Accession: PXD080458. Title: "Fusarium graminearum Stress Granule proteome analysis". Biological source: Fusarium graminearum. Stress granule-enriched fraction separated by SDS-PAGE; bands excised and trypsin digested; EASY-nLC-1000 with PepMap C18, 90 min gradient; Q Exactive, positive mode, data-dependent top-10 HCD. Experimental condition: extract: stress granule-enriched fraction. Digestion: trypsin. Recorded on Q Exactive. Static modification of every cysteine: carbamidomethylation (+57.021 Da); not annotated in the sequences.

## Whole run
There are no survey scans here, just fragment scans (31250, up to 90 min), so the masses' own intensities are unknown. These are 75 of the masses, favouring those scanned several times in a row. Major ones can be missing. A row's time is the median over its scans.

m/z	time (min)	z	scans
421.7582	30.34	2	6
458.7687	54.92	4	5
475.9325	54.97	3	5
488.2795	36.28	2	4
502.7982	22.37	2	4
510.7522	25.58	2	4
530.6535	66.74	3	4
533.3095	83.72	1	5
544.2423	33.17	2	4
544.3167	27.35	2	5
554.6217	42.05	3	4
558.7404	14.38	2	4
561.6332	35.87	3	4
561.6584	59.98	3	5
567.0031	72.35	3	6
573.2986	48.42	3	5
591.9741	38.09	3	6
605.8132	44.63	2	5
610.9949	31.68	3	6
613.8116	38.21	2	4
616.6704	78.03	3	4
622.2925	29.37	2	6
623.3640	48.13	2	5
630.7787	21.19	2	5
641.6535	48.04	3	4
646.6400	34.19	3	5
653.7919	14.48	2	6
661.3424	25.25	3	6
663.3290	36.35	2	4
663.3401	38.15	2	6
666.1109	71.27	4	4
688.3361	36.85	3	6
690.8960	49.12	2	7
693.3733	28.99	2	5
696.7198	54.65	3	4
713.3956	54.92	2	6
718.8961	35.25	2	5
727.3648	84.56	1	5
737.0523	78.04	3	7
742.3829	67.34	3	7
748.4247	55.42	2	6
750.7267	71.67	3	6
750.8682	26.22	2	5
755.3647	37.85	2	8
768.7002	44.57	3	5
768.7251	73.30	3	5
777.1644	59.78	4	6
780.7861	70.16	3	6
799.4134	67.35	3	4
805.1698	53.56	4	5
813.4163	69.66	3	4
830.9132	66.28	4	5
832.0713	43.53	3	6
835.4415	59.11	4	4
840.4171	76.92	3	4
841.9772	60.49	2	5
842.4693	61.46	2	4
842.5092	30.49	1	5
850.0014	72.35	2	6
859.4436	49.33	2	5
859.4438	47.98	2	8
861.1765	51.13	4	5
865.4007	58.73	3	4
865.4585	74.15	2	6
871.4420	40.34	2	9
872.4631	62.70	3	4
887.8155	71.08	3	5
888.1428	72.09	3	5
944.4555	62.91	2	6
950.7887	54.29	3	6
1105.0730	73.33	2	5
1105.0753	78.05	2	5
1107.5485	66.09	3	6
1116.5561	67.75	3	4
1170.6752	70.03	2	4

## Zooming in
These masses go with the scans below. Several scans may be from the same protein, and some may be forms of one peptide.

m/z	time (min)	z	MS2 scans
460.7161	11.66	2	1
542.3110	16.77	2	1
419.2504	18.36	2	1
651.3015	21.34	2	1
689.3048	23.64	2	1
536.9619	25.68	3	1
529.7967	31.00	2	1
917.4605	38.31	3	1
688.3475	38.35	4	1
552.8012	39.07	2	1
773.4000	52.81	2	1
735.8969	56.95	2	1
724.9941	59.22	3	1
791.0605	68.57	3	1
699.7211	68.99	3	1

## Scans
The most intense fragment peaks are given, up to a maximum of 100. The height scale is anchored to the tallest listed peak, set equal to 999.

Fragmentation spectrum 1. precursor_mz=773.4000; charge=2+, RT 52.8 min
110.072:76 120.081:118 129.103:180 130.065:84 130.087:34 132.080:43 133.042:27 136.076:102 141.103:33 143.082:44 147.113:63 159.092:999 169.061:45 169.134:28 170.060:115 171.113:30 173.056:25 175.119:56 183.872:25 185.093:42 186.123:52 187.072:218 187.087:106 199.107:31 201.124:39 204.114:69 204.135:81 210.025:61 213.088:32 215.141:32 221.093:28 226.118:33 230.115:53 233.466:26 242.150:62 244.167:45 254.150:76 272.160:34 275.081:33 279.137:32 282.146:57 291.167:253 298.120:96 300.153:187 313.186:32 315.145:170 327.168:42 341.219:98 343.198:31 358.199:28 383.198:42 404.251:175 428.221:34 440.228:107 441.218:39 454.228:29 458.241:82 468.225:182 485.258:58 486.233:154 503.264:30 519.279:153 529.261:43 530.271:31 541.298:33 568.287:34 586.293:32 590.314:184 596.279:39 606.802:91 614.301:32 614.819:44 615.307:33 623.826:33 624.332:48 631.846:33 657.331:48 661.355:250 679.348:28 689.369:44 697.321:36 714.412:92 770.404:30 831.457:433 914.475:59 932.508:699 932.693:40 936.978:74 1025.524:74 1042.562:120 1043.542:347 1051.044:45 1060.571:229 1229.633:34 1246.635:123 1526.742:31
Sequence: EGLWQTGLAADLSGK (prob. 99%)
Source protein: D-3-phosphoglycerate dehydrogenase (MDCFG202_LOCUS496389, A0A9N8RNV0, Gibberella zeae)
Peak identities:
Imm-W 159.092
y10 932.508
y9 831.457
y11-NH3 1043.542
y3 291.167
y7 661.355
y11 1060.571
b2 187.072
b3 300.153
y6 590.314
b4-H2O 468.225
y1-H2O 129.103
y4 404.251
int(WQ) 315.145
b4 486.233
y5 519.279
y12 1246.635
y11-H2O 1042.562
y10-NH3++ 458.241
y2 204.135
y1 147.113
int(GLA) 242.150
b3-H2O 282.146
int(QT) 230.115
y2-H2O 186.123
y12++ isotope 624.332
b2-H2O 169.061
y12-H2O++ 614.819
int(AA) 143.082
b5-H2O 596.279
int(LS) 201.124
y1-NH3 130.087
a3 272.160
y12-NH3 1229.633
y12-NH3++ 615.307
y12++ 623.826
int(GLAA) 313.186
b5 614.301
int(TGLA) 343.198
int(GL) 171.113

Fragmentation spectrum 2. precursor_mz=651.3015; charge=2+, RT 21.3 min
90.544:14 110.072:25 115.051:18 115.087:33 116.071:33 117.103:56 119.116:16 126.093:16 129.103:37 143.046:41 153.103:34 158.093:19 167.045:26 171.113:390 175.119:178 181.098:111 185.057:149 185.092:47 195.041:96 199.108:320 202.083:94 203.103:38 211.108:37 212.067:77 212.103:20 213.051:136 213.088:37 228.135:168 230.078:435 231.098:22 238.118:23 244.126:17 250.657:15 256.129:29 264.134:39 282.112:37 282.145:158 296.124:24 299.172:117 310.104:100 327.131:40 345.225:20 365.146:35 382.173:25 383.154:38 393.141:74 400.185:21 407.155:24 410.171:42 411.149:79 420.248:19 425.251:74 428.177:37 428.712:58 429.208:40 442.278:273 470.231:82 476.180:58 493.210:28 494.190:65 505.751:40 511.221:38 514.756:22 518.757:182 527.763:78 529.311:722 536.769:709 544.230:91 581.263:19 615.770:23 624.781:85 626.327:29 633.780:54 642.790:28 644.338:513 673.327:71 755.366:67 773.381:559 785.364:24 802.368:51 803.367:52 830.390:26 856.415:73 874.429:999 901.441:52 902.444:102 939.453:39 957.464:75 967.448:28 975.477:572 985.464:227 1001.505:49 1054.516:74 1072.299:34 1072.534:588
Sequence: DNPTTEDSPGLR (prob. 99%)
Source protein: Signal recognition particle SEC65 subunit (FUG_LOCUS89419, A0A2H3HAP1, Gibberella zeae)
Peak identities:
y8 874.429
y5 529.311
y10++ 536.769
y10 1072.534
y9 975.477
y7 773.381
y6 644.338
b2 230.078
int(GL) 171.113
int(PT) 199.108
y4 442.278
y1 175.119
b2-NH3 213.051
int(PT-H2O) 181.098
b3-NH3 310.104
a2 202.083
int(PTTED) 544.230
b4-NH3 411.149
y10-H2O++ 527.763
b2-H2O 212.067
y9-H2O 957.464
y4-NH3 425.251
y10-H2O 1054.516
y8-H2O 856.415
y7-H2O 755.366
y8-H2O++ 428.712
int(SP) 185.092
b4-H2O 410.171
b3 327.131
y8-NH3++ 429.208
b5-H2O 511.221
int(TT) 203.103
b4 428.177
int(TE-H2O) 213.088
y6-H2O 626.327
p-NH3++ 642.790
int(TE) 231.098
a4 400.185
y3 345.225
int(NP) 212.103
y1-NH3 158.093

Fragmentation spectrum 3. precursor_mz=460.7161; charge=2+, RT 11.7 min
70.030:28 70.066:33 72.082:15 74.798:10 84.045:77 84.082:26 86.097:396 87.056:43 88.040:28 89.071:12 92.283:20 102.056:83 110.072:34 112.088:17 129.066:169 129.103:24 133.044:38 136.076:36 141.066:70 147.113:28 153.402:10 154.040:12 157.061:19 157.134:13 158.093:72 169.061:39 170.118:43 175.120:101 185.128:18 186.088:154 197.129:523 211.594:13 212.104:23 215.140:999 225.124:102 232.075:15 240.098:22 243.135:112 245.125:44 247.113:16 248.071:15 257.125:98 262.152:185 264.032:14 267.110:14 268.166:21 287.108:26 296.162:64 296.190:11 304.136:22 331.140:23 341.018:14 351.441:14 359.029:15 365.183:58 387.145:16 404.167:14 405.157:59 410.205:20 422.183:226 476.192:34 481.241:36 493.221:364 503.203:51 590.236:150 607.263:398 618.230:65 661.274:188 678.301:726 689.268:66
Sequence: EIANACSR (prob. 99%)
Source protein: Signal recognition particle SEC65 subunit (FUG_LOCUS89419, A0A2H3HAP1, Gibberella zeae)
Peak identities:
a2 215.140
y6 678.301
y5 607.263
Imm-L/I 86.097
y4 493.221
y3 422.183
y6-NH3 661.274
y2 262.152
int(AN) 186.088
y5-NH3 590.236
b2 243.135
b2-H2O 225.124
y1 175.120
int(ANA) 257.125
a1 102.056
Imm-E-H2O 84.045
y1-NH3 158.093
b3-H2O 296.162
y3-NH3 405.157
y2-NH3 245.125
Imm-N 87.056
Imm-C(cam) 133.044
b5-H2O 481.241
y4-NH3 476.192
y6-NH3++ 331.140
y5++ 304.136
b4-H2O 410.205
int(IA) 185.128
Imm-R-NH3 112.088
y4++ 247.113
int(AC) 232.075
int(CS) 248.071
int(IA-CO) 157.134

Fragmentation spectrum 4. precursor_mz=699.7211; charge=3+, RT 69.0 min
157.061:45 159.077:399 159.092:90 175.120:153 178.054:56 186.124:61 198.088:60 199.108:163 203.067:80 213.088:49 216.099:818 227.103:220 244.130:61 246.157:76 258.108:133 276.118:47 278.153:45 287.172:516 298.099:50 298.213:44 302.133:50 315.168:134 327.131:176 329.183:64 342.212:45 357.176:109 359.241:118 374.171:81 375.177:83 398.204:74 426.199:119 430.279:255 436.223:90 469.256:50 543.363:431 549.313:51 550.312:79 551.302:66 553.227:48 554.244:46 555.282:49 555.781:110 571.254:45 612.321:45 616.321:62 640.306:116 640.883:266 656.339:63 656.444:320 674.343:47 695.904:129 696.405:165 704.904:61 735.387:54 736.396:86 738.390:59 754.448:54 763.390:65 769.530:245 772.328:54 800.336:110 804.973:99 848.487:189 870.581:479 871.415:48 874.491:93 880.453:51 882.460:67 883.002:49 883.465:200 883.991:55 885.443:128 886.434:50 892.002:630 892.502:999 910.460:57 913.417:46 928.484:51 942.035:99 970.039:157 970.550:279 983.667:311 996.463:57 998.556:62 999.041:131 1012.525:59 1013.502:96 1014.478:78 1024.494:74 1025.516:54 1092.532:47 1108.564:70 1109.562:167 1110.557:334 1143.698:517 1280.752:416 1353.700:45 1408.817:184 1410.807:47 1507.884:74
Sequence: TGGVSSTVQHCITLILALAR (prob. 99%)
Source protein: D-3-phosphoglycerate dehydrogenase (MDCFG202_LOCUS496389, A0A9N8RNV0, Gibberella zeae)
Peak identities:
y16++ isotope 892.502
b3 216.099
y16++ 892.002
y10 1143.698
a4 287.172
y8 870.581
y5 543.363
y11 1280.752
b2 159.077
y6 656.444
y9 983.667
y11++ 640.883
y4 430.279
y7 769.530
y15++ 848.487
y12 1408.817
y12-NH3++ 696.405
y18++ 970.039
y1 175.120
b4 315.168
int(SST-H2O) 258.108
y12-H2O++ 695.904
y3 359.241
y14++ 804.973
y2 246.157
y13 1507.884
int(TVQ) 329.183
y19++ 998.556
y12++ 704.904
int(GVS) 244.130
b3-H2O 198.088
y13++ 754.448
int(HC) 298.099
y16-H2O++ 883.002
int(SST) 276.118
y3-NH3 342.212
int(ILA) 298.213

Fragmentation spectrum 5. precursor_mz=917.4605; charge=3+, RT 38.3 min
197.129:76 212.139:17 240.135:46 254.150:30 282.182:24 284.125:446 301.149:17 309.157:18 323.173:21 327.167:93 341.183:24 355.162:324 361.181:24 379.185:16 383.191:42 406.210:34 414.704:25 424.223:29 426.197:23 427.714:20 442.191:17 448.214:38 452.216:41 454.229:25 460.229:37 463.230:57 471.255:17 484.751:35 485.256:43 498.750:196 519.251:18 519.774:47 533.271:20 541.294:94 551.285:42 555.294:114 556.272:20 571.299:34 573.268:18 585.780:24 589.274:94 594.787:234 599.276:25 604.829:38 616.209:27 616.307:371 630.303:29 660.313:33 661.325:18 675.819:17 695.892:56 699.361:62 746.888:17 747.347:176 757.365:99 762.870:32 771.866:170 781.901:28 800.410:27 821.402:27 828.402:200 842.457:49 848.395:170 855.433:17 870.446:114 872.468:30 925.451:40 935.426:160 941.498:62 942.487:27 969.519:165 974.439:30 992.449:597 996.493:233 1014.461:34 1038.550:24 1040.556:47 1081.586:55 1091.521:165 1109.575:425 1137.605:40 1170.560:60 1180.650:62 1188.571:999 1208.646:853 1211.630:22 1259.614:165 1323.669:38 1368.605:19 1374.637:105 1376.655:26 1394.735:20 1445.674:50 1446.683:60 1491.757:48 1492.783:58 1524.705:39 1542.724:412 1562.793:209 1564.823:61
Sequence: APAPPHQEPAIVPADAPVGSTMPASADR (prob. 99%)
Source protein: Signal recognition particle SEC65 subunit (FUG_LOCUS89419, A0A2H3HAP1, Gibberella zeae)
Peak identities:
y12 1188.571
b12 1208.646
y10 992.449
int(PAD) 284.125
b11 1109.575
y16 1542.724
y6 616.307
int(QEP) 355.162
y12++ 594.787
b10 996.493
b16 1562.793
b8 828.402
b10++ 498.750
y7 747.347
y16++ 771.866
y8 848.395
y11 1091.521
y13 1259.614
y9 935.426
b11++ 555.294
y14 1374.637
int(PPHQE) 589.274
int(PASA) 327.167
int(VP) 197.129
a12 1180.650
b7 699.361
y12-H2O 1170.560
y15 isotope 1446.683
b9++ 463.230
a11 1081.586
y15 1445.674
b15 1491.757
b3 240.135
int(VPAD) 383.191
int(PADAPV) 551.285
int(PADAP) 452.216
b9 925.451
y16-H2O 1524.705
b12++ 604.829
y4 448.214
int(PPHQ) 460.229
b6 571.299
int(PHQEPA) 660.313
int(PVG) 254.150
y10-H2O 974.439
y13++ 630.303
b16++ 781.901
a8 800.410
y17++ 821.402
b9-H2O++ 454.229
y6-NH3 599.276
b8++ 414.704
y3 361.181
int(PAI) 282.182
int(PVGS) 341.183
y12-H2O++ 585.780
int(QEPA) 426.197
int(PVGSTM) 573.268
y5 519.251
int(PASAD) 442.191
a3 212.139

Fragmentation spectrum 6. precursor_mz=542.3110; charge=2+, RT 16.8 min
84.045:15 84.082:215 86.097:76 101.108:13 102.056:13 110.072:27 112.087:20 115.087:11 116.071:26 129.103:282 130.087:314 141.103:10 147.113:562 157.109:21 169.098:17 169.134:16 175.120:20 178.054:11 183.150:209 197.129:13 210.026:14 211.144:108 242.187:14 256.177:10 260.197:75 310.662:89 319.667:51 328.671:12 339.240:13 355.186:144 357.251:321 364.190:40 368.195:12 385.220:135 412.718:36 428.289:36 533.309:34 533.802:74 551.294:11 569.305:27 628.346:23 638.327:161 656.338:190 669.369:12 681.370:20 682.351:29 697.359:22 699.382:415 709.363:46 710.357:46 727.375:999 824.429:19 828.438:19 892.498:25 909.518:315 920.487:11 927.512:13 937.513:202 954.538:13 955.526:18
Sequence: RVEPSSAPIK (prob. 99%)
Source protein: Signal recognition particle SEC65 subunit (FUG_LOCUS89419, A0A2H3HAP1, Gibberella zeae)
Peak identities:
b7 727.375
y1 147.113
a7 699.382
y3 357.251
a9 909.518
y1-NH3 130.087
y1-H2O 129.103
Imm-K-NH3 84.082
int(PI-CO) 183.150
b9 937.513
b6 656.338
b6-H2O 638.327
b7-H2O++ 355.186
b3 385.220
int(PI) 211.144
Imm-L/I 86.097
y2 260.197
p-NH3++ 533.802
b6-H2O++ 319.667
b7-H2O 709.363
b7++ 364.190
b8++ 412.718
y4 428.289
p-H2O++ 533.309
b5 569.305
a6 628.346
Imm-R-NH3 112.087
b8 824.429
int(AP) 169.098
Imm-E-H2O 84.045
y2-H2O 242.187
Imm-E 102.056
Imm-K 101.108
y9 927.512
y3-H2O 339.240
b6++ 328.671
b3-NH3 368.195
b5-H2O 551.294
b9-NH3 920.487
int(AP-CO) 141.103
b2 256.177

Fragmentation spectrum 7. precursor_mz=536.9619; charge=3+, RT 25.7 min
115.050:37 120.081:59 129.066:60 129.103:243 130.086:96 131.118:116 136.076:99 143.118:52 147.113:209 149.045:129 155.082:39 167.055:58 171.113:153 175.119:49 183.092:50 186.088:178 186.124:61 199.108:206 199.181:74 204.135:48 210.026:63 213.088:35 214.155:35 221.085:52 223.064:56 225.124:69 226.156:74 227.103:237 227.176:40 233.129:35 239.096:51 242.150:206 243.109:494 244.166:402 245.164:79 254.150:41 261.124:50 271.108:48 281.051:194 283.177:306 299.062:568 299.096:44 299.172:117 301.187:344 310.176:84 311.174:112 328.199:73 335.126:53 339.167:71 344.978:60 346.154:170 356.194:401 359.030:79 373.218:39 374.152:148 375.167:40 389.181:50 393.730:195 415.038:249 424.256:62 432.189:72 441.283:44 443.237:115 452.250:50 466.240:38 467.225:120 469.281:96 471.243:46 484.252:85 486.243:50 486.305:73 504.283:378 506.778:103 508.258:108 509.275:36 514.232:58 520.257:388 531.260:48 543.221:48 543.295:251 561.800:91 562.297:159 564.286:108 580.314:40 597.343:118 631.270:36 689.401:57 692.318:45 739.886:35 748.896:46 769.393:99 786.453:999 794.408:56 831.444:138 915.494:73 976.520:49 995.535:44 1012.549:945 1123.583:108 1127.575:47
Sequence: IGGQLQPEPGKPYPK (prob. 99%)
Source protein: Signal recognition particle SEC65 subunit (FUG_LOCUS89419, A0A2H3HAP1, Gibberella zeae)
Peak identities:
y7 786.453
y9 1012.549
int(GGQ) 243.109
y2 244.166
b4 356.194
y4 504.283
int(PGK) 283.177
int(PGKPY) 543.295
y1-H2O 129.103
y1 147.113
y7++ 393.730
y10-NH3++ 562.297
b2 171.113
b6 597.343
int(GQL) 299.172
y10-NH3 1123.583
y9++ 506.778
Imm-Y 136.076
b5 469.281
y1-NH3 130.086
y10-H2O++ 561.800
y2-H2O 226.156
y8 915.494
a4 328.199
b4-NH3 339.167
y6 689.401
a2 143.118
b5-NH3 452.250
a5 441.283
b6-NH3 580.314
int(PEPGK) 509.275
y14-NH3++ 739.886

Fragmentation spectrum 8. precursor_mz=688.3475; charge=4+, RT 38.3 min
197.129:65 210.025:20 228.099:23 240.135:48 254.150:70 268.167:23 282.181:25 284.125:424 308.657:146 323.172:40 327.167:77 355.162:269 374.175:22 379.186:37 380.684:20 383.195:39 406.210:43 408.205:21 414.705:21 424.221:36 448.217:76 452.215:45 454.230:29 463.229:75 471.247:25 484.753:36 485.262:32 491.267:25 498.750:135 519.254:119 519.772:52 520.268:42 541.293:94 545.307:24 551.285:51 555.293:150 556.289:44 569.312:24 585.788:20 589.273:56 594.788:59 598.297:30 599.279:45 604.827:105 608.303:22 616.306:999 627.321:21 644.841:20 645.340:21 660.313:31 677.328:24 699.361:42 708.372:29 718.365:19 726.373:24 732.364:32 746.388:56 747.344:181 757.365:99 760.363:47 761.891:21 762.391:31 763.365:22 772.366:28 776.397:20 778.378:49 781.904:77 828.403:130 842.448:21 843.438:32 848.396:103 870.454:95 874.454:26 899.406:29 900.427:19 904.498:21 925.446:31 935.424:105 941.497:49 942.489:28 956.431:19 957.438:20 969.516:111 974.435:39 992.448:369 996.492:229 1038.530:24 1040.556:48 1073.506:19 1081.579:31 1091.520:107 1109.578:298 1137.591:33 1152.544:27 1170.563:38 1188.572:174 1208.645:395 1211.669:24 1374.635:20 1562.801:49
The same neutral mass as scan 5, in a different charge state and at about the same time. The peaks in common include scan 5's y7, y8, y9, y10, y11, y12, y12++ and y14.
Sequence: APAPPHQEPAIVPADAPVGSTMPASADR (prob. 99%)
Source protein: Signal recognition particle SEC65 subunit (FUG_LOCUS89419, A0A2H3HAP1, Gibberella zeae)
Peak identities:
y6 616.306
int(PAD) 284.125
b12 1208.645
y10 992.448
b11 1109.578
int(QEP) 355.162
b10 996.492
y7 747.344
y12 1188.572
b11++ 555.293
y6++ 308.657
b10++ 498.750
b8 828.403
y5 519.254
y11 1091.520
y9 935.424
b12++ 604.827
y8 848.396
int(PASA) 327.167
b16++ 781.904
y4 448.217
b9++ 463.229
int(PVG) 254.150
int(VP) 197.129
y12++ 594.788
b15++ 746.388
int(PPHQE) 589.273
int(PADAPV) 551.285
b16 1562.801
b3 240.135
int(PADAP) 452.215
y6-NH3 599.279
b7 699.361
int(VPAD) 383.195
y10-H2O 974.435
y12-H2O 1170.563
int(PHQEPA) 660.313
a11 1081.579
y6-H2O 598.297
b9-H2O++ 454.230
int(PAI) 282.181
int(VPA) 268.167
y7++ 374.175
b13-NH3++ isotope 645.340
b8++ 414.705
b13-NH3++ 644.841
y14 1374.635
y12-H2O++ 585.788
y11-H2O 1073.506

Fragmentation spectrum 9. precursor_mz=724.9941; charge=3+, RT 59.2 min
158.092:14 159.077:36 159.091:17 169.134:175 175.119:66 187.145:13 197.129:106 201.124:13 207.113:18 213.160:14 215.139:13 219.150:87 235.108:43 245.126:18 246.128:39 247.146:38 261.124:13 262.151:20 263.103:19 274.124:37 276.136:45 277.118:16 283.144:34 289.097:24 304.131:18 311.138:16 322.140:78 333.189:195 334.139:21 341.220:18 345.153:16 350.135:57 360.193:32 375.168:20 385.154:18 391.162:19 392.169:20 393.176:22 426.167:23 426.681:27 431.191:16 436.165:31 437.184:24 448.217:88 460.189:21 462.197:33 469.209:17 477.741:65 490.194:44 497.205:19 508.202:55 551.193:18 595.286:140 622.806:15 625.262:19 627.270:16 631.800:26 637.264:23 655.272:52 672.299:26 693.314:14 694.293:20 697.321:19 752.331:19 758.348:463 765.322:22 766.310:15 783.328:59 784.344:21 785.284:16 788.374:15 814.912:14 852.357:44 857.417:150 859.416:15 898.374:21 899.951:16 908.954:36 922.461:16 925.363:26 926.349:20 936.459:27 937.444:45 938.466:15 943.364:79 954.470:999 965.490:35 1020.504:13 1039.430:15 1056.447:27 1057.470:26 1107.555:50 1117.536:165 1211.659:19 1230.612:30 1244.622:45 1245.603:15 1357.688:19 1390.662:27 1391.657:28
Sequence: SAYADFQCLYPVYFDASR (prob. 99%)
Source protein: Signal recognition particle SEC65 subunit (FUG_LOCUS89419, A0A2H3HAP1, Gibberella zeae)
Peak identities:
y8 954.470
y6 758.348
y3 333.189
int(PV-CO) 169.134
y9 1117.536
y7 857.417
y5 595.286
int(PV) 197.129
y4 448.217
b8 943.364
b3 322.140
y1 175.119
y8++ 477.741
b7 783.328
int(YAD) 350.135
b5 508.202
b6 655.272
int(FQ) 276.136
y8-NH3 937.444
b5-H2O 490.194
int(AY) 235.108
int(CL-CO) 246.128
int(CL) 274.124
b2 159.077
int(YF-CO) 283.144
int(ADFQ) 462.197
int(YPV) 360.193
int(FQC) 436.165
y10 1230.612
y11 isotope 1391.657
b9 1056.447
y11 1390.662
y8-H2O 936.459
b8-H2O 925.363
int(CLY) 437.184
int(QC) 289.097
b6-H2O 637.264
int(YFD) 426.167
b7-H2O 765.322
b4 393.176
int(ADF) 334.139
y2 262.151
b4-H2O 375.168
int(DFQ) 391.162
int(DF) 263.103
int(YADF) 497.205
int(DFQC) 551.193
b3-H2O 304.131
y2-NH3 245.126
int(AY-CO) 207.113
int(YF) 311.138
y4-NH3 431.191
b9-NH3 1039.430
b7-NH3 766.310
y1-NH3 158.092
int(YP) 261.124

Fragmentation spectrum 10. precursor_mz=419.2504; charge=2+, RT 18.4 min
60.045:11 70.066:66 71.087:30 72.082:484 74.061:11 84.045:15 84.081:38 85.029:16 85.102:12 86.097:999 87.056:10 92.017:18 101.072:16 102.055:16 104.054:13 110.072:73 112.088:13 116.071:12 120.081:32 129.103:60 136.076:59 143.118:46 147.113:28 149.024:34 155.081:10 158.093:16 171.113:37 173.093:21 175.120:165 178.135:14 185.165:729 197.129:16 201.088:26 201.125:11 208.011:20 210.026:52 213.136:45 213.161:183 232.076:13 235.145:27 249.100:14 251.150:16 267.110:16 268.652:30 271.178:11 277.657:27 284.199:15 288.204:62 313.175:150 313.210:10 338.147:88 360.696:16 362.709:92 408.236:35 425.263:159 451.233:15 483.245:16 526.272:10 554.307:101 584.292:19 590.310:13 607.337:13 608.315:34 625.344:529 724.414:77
Sequence: LVAEHLR (prob. 99%)
Source protein: Signal recognition particle SEC65 subunit (FUG_LOCUS89419, A0A2H3HAP1, Gibberella zeae)
Peak identities:
Imm-L/I 86.097
a2 185.165
y5 625.344
Imm-V 72.082
b2 213.161
y1 175.120
y3 425.263
y5++ 313.175
y4 554.307
y6++ 362.709
int(AEH) 338.147
y6 724.414
Imm-H 110.072
y2 288.204
int(VA-CO) 143.118
int(VA) 171.113
y3-NH3 408.236
y5-NH3 608.315
y4-H2O++ 268.652
y4++ 277.657
int(AE) 201.088
int(AE-CO) 173.093
Imm-E 102.055
y1-NH3 158.093
int(HL) 251.150
int(EH) 267.110
Imm-E-H2O 84.045
int(AEHL) 451.233
b3 284.199
int(EH-H2O) 249.100
Imm-R-NH3 112.088
y5-H2O 607.337
y2-NH3 271.178

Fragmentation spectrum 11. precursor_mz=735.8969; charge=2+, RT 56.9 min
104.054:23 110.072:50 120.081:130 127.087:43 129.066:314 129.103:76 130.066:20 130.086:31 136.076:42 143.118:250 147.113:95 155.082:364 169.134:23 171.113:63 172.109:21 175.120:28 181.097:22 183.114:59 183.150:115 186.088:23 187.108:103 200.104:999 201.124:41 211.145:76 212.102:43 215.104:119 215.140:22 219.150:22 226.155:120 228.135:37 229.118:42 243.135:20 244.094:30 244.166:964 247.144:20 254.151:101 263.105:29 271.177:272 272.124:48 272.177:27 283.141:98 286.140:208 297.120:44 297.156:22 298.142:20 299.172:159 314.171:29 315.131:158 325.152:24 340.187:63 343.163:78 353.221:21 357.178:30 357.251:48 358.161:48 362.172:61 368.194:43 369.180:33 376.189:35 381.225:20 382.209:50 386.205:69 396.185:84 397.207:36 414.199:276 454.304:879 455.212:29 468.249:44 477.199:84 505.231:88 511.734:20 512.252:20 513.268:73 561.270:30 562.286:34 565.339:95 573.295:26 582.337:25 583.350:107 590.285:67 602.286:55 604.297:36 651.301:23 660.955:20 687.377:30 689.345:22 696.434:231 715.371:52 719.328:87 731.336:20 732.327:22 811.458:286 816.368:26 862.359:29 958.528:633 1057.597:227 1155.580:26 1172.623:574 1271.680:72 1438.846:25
Sequence: GAAVDVFDLEPLPK (prob. 99%)
Source protein: D-3-phosphoglycerate dehydrogenase (MDCFG202_LOCUS496389, A0A9N8RNV0, Gibberella zeae)
Peak identities:
b3 200.104
y2 244.166
y4 454.304
y8 958.528
y10 1172.623
b2 129.066
y7 811.458
b5 414.199
a4 271.177
int(AV-CO) 143.118
y6 696.434
y9 1057.597
int(AVD) 286.140
b4 299.172
Imm-F 120.081
y2-H2O 226.155
int(VD) 215.104
int(PL-CO) 183.150
y5 583.350
int(VD-CO) 187.108
y5-H2O 565.339
y1 147.113
int(FDLE) 505.231
b5-H2O 396.185
int(DVFD) 477.199
y1-H2O 129.103
int(PL) 211.145
b6 513.268
a5 386.205
int(LEP) 340.187
int(AV) 171.113
int(DVF) 362.172
y3 357.251
int(DLE) 358.161
int(DL) 229.118
int(DL-CO) 201.124
int(FDL) 376.189
y1-NH3 130.086
int(AAVD) 357.178
int(VDV) 314.171
int(FD) 263.105
int(DLEP) 455.212
int(VF-CO) 219.150
int(LE-CO) 215.140
a3 172.109
int(LE) 243.135
int(VF) 247.144

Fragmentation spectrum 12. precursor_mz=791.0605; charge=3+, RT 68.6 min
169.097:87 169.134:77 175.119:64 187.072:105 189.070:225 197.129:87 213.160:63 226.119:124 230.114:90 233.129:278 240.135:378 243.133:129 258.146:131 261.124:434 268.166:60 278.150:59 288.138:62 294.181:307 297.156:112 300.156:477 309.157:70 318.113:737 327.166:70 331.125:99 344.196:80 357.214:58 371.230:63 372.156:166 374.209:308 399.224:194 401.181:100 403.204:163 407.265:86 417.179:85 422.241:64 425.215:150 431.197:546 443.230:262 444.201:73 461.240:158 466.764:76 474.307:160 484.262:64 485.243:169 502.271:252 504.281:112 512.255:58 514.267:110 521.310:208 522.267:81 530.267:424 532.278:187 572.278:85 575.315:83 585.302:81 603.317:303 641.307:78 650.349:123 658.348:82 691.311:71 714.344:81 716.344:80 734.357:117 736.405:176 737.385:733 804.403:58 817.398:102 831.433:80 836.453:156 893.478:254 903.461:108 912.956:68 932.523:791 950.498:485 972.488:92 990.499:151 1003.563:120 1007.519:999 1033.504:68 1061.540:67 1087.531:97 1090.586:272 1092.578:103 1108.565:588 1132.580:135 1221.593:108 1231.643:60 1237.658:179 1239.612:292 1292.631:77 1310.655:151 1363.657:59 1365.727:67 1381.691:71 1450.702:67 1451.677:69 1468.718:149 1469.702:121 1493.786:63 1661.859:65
Sequence: MGELVPYLSAAMTGGGVSENLFK (prob. 99%)
Source protein: Signal recognition particle SEC65 subunit (FUG_LOCUS89419, A0A2H3HAP1, Gibberella zeae)
Peak identities:
y10 1007.519
b3 318.113
y6 737.385
y11 1108.565
b4 431.197
y9 950.498
int(GEL) 300.156
int(PY) 261.124
b5 530.267
int(PYL) 374.209
y2 294.181
int(PYLSAA) 603.317
y12 1239.612
int(PY-CO) 233.129
y8 893.478
a5 502.271
b2 189.070
y4 521.310
int(GELV) 399.224
int(PYLSA) 532.278
a4 403.204
int(PYLS) 461.240
y7 836.453
b9 990.499
y13 1310.655
y15 1468.718
b11 1132.580
int(EL) 243.133
y5 650.349
y4-NH3 504.281
y12-H2O 1221.593
b8 903.461
int(GE) 187.072
int(SEN) 331.125
b9-H2O 972.488
int(SAA) 230.114
int(VP) 197.129
y3 407.265
int(VP-CO) 169.134
y13-H2O 1292.631
y14 1381.691
y15-NH3 1451.677
y18-NH3++ 912.956
b10 1061.540
y15-H2O 1450.702
int(LV) 213.160
y14-H2O 1363.657
b5-H2O 512.255

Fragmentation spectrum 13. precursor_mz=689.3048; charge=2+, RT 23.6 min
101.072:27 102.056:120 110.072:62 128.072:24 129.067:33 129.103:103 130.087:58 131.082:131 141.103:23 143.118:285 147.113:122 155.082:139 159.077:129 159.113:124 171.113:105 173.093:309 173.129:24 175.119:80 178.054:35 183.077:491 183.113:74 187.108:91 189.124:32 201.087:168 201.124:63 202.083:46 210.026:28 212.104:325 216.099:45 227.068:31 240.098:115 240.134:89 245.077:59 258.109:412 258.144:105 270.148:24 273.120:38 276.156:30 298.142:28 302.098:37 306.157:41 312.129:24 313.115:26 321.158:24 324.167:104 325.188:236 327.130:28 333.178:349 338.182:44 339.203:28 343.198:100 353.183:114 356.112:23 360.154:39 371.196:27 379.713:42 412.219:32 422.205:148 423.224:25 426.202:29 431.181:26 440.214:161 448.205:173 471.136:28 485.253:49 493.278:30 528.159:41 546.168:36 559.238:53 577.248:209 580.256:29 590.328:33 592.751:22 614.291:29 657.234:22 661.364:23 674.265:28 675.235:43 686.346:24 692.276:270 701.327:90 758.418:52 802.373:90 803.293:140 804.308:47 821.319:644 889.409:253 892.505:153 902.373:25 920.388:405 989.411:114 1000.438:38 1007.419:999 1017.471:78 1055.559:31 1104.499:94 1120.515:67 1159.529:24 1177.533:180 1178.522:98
Sequence: EAGLSVEDEDGEK (prob. 99%)
Source protein: D-3-phosphoglycerate dehydrogenase (MDCFG202_LOCUS496389, A0A9N8RNV0, Gibberella zeae)
Peak identities:
y9 1007.419
y7 821.319
b2-H2O 183.077
b3 258.109
y8 920.388
y3 333.178
a2 173.093
int(GL-CO) 143.118
y6 692.276
y5 577.248
y11 1177.533
y4 448.205
b2 201.087
b5-H2O 440.214
int(SV-CO) 159.113
y1 147.113
a1 102.056
b3-H2O 240.098
b4-H2O 353.183
y9-H2O 989.411
int(GL) 171.113
y2-H2O 258.144
y1-H2O 129.103
a4 343.198
int(SV) 187.108
int(LS-H2O) 183.113
int(LS) 201.124
int(ED) 245.077
y1-NH3 130.087
y5-H2O 559.238
int(EDG) 302.098
int(AG) 129.067
int(ED-H2O) 227.068
y2 276.156
y11-H2O++ 580.256
y6-H2O 674.265
int(AG-CO) 101.072
b4 371.196
y4-NH3 431.181
y8-H2O 902.373
int(LS-CO) 173.129

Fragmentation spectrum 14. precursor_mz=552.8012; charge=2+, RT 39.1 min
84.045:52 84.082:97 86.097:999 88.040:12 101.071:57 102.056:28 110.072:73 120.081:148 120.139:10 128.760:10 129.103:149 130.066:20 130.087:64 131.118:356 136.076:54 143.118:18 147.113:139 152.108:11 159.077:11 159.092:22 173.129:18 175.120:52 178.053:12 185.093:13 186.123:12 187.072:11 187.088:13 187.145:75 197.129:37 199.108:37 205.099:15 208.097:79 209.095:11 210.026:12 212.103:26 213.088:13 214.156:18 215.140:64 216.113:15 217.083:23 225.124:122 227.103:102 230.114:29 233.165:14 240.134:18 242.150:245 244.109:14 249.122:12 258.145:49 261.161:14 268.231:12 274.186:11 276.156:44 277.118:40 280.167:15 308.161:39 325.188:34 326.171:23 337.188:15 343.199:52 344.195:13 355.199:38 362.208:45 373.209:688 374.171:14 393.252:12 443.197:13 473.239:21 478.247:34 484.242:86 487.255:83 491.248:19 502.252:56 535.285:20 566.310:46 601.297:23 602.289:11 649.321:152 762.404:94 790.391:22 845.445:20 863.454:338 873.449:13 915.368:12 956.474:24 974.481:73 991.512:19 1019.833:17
Sequence: LQTLFEPEK (prob. 99%)
Source protein: Signal recognition particle SEC65 subunit (FUG_LOCUS89419, A0A2H3HAP1, Gibberella zeae)
Peak identities:
Imm-L/I 86.097
y3 373.209
y7 863.454
b2 242.150
y5 649.321
y1-H2O 129.103
Imm-F 120.081
y1 147.113
b2-NH3 225.124
int(EP) 227.103
Imm-K-NH3 84.082
y6 762.404
y4-H2O 484.242
y8-H2O++ 487.255
int(TL-CO) 187.145
y8-NH3 974.481
y1-NH3 130.087
int(TL) 215.140
Imm-Q 101.071
y4 502.252
Imm-E-H2O 84.045
b3 343.199
y2-H2O 258.145
int(TLF) 362.208
y2 276.156
int(FE) 277.118
y3-H2O 355.199
int(TL-H2O) 197.129
int(EP-CO) 199.108
b3-H2O 325.188
int(QT) 230.114
Imm-E 102.056
int(QT-H2O) 212.103
b3-NH3 326.171
y7-H2O 845.445
int(TLFE) 491.248
y8 991.512
a2 214.156
int(FEP) 374.171
int(LF-CO) 233.165
int(LF) 261.161
int(TLF-H2O) 344.195
int(FE-CO) 249.122

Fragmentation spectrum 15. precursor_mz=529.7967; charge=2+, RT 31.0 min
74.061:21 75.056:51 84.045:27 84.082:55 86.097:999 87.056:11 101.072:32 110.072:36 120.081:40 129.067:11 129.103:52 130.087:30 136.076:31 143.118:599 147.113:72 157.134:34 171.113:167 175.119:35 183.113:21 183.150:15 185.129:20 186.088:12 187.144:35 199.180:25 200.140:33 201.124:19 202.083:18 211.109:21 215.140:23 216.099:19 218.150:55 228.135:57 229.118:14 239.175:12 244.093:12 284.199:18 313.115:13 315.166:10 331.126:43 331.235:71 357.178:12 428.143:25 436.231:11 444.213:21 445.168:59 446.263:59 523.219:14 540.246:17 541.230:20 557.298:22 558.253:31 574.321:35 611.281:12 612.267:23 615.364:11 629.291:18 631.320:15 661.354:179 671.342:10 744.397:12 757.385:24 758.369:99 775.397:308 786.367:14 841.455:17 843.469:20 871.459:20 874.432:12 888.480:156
Sequence: GIINSQDLAK (prob. 99%)
Source protein: D-3-phosphoglycerate dehydrogenase (MDCFG202_LOCUS496389, A0A9N8RNV0, Gibberella zeae)
Peak identities:
Imm-L/I 86.097
a2 143.118
y7 775.397
y6 661.354
b2 171.113
y8 888.480
y7-NH3 758.369
y1 147.113
y3 331.235
y4 446.263
int(NSQD) 445.168
int(IN) 228.135
Imm-K-NH3 84.082
y2 218.150
y1-H2O 129.103
int(SQD) 331.126
y5 574.321
int(LA-CO) 157.134
y2-H2O 200.140
Imm-Q 101.072
y1-NH3 130.087
Imm-Q-NH3 84.045
y7-H2O 757.385
y5-NH3 557.298
int(SQDL) 444.213
y8-NH3 871.459
int(LA) 185.129
int(SQ) 216.099
y2-NH3 201.124
b3 284.199
int(NS) 202.083
int(DL) 229.118
int(SQD-H2O) 313.115
int(QDL) 357.178
int(QD) 244.093
Imm-N 87.056
y8-NH3++ 436.231
int(INS) 315.166

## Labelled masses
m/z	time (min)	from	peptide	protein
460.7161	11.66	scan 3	EIANACSR	Signal recognition particle SEC65 subunit (A0A2H3HAP1)
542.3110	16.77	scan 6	RVEPSSAPIK	Signal recognition particle SEC65 subunit (A0A2H3HAP1)
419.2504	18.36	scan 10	LVAEHLR	Signal recognition particle SEC65 subunit (A0A2H3HAP1)
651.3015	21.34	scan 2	DNPTTEDSPGLR	Signal recognition particle SEC65 subunit (A0A2H3HAP1)
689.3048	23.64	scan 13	EAGLSVEDEDGEK	D-3-phosphoglycerate dehydrogenase (A0A9N8RNV0)
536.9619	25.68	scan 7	IGGQLQPEPGKPYPK	Signal recognition particle SEC65 subunit (A0A2H3HAP1)
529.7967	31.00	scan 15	GIINSQDLAK	D-3-phosphoglycerate dehydrogenase (A0A9N8RNV0)
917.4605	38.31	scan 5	APAPPHQEPAIVPADAPVGSTMPASADR	Signal recognition particle SEC65 subunit (A0A2H3HAP1)
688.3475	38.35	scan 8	APAPPHQEPAIVPADAPVGSTMPASADR	Signal recognition particle SEC65 subunit (A0A2H3HAP1)
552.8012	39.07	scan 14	LQTLFEPEK	Signal recognition particle SEC65 subunit (A0A2H3HAP1)
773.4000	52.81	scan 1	EGLWQTGLAADLSGK	D-3-phosphoglycerate dehydrogenase (A0A9N8RNV0)
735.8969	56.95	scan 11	GAAVDVFDLEPLPK	D-3-phosphoglycerate dehydrogenase (A0A9N8RNV0)
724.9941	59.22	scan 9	SAYADFQCLYPVYFDASR	Signal recognition particle SEC65 subunit (A0A2H3HAP1)
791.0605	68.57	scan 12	MGELVPYLSAAMTGGGVSENLFK	Signal recognition particle SEC65 subunit (A0A2H3HAP1)
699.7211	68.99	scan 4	TGGVSSTVQHCITLILALAR	D-3-phosphoglycerate dehydrogenase (A0A9N8RNV0)

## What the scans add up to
- Scans 1, 4, 11, 13 and 15: 5 peptides of D-3-phosphoglycerate dehydrogenase (MDCFG202_LOCUS496389, A0A9N8RNV0, Gibberella zeae). These scans cover residues 420-439, 450-464, 508-520, 549-558 and 590-603 of its 659 residues.
- Scans 2, 3, 5, 6, 7, 8, 9, 10, 12 and 14: 9 peptides of Signal recognition particle SEC65 subunit (FUG_LOCUS89419, A0A2H3HAP1, Gibberella zeae). These scans cover residues 34-89, 110-117, 120-128, 161-179, 182-196 and 205-227 of its 273 residues.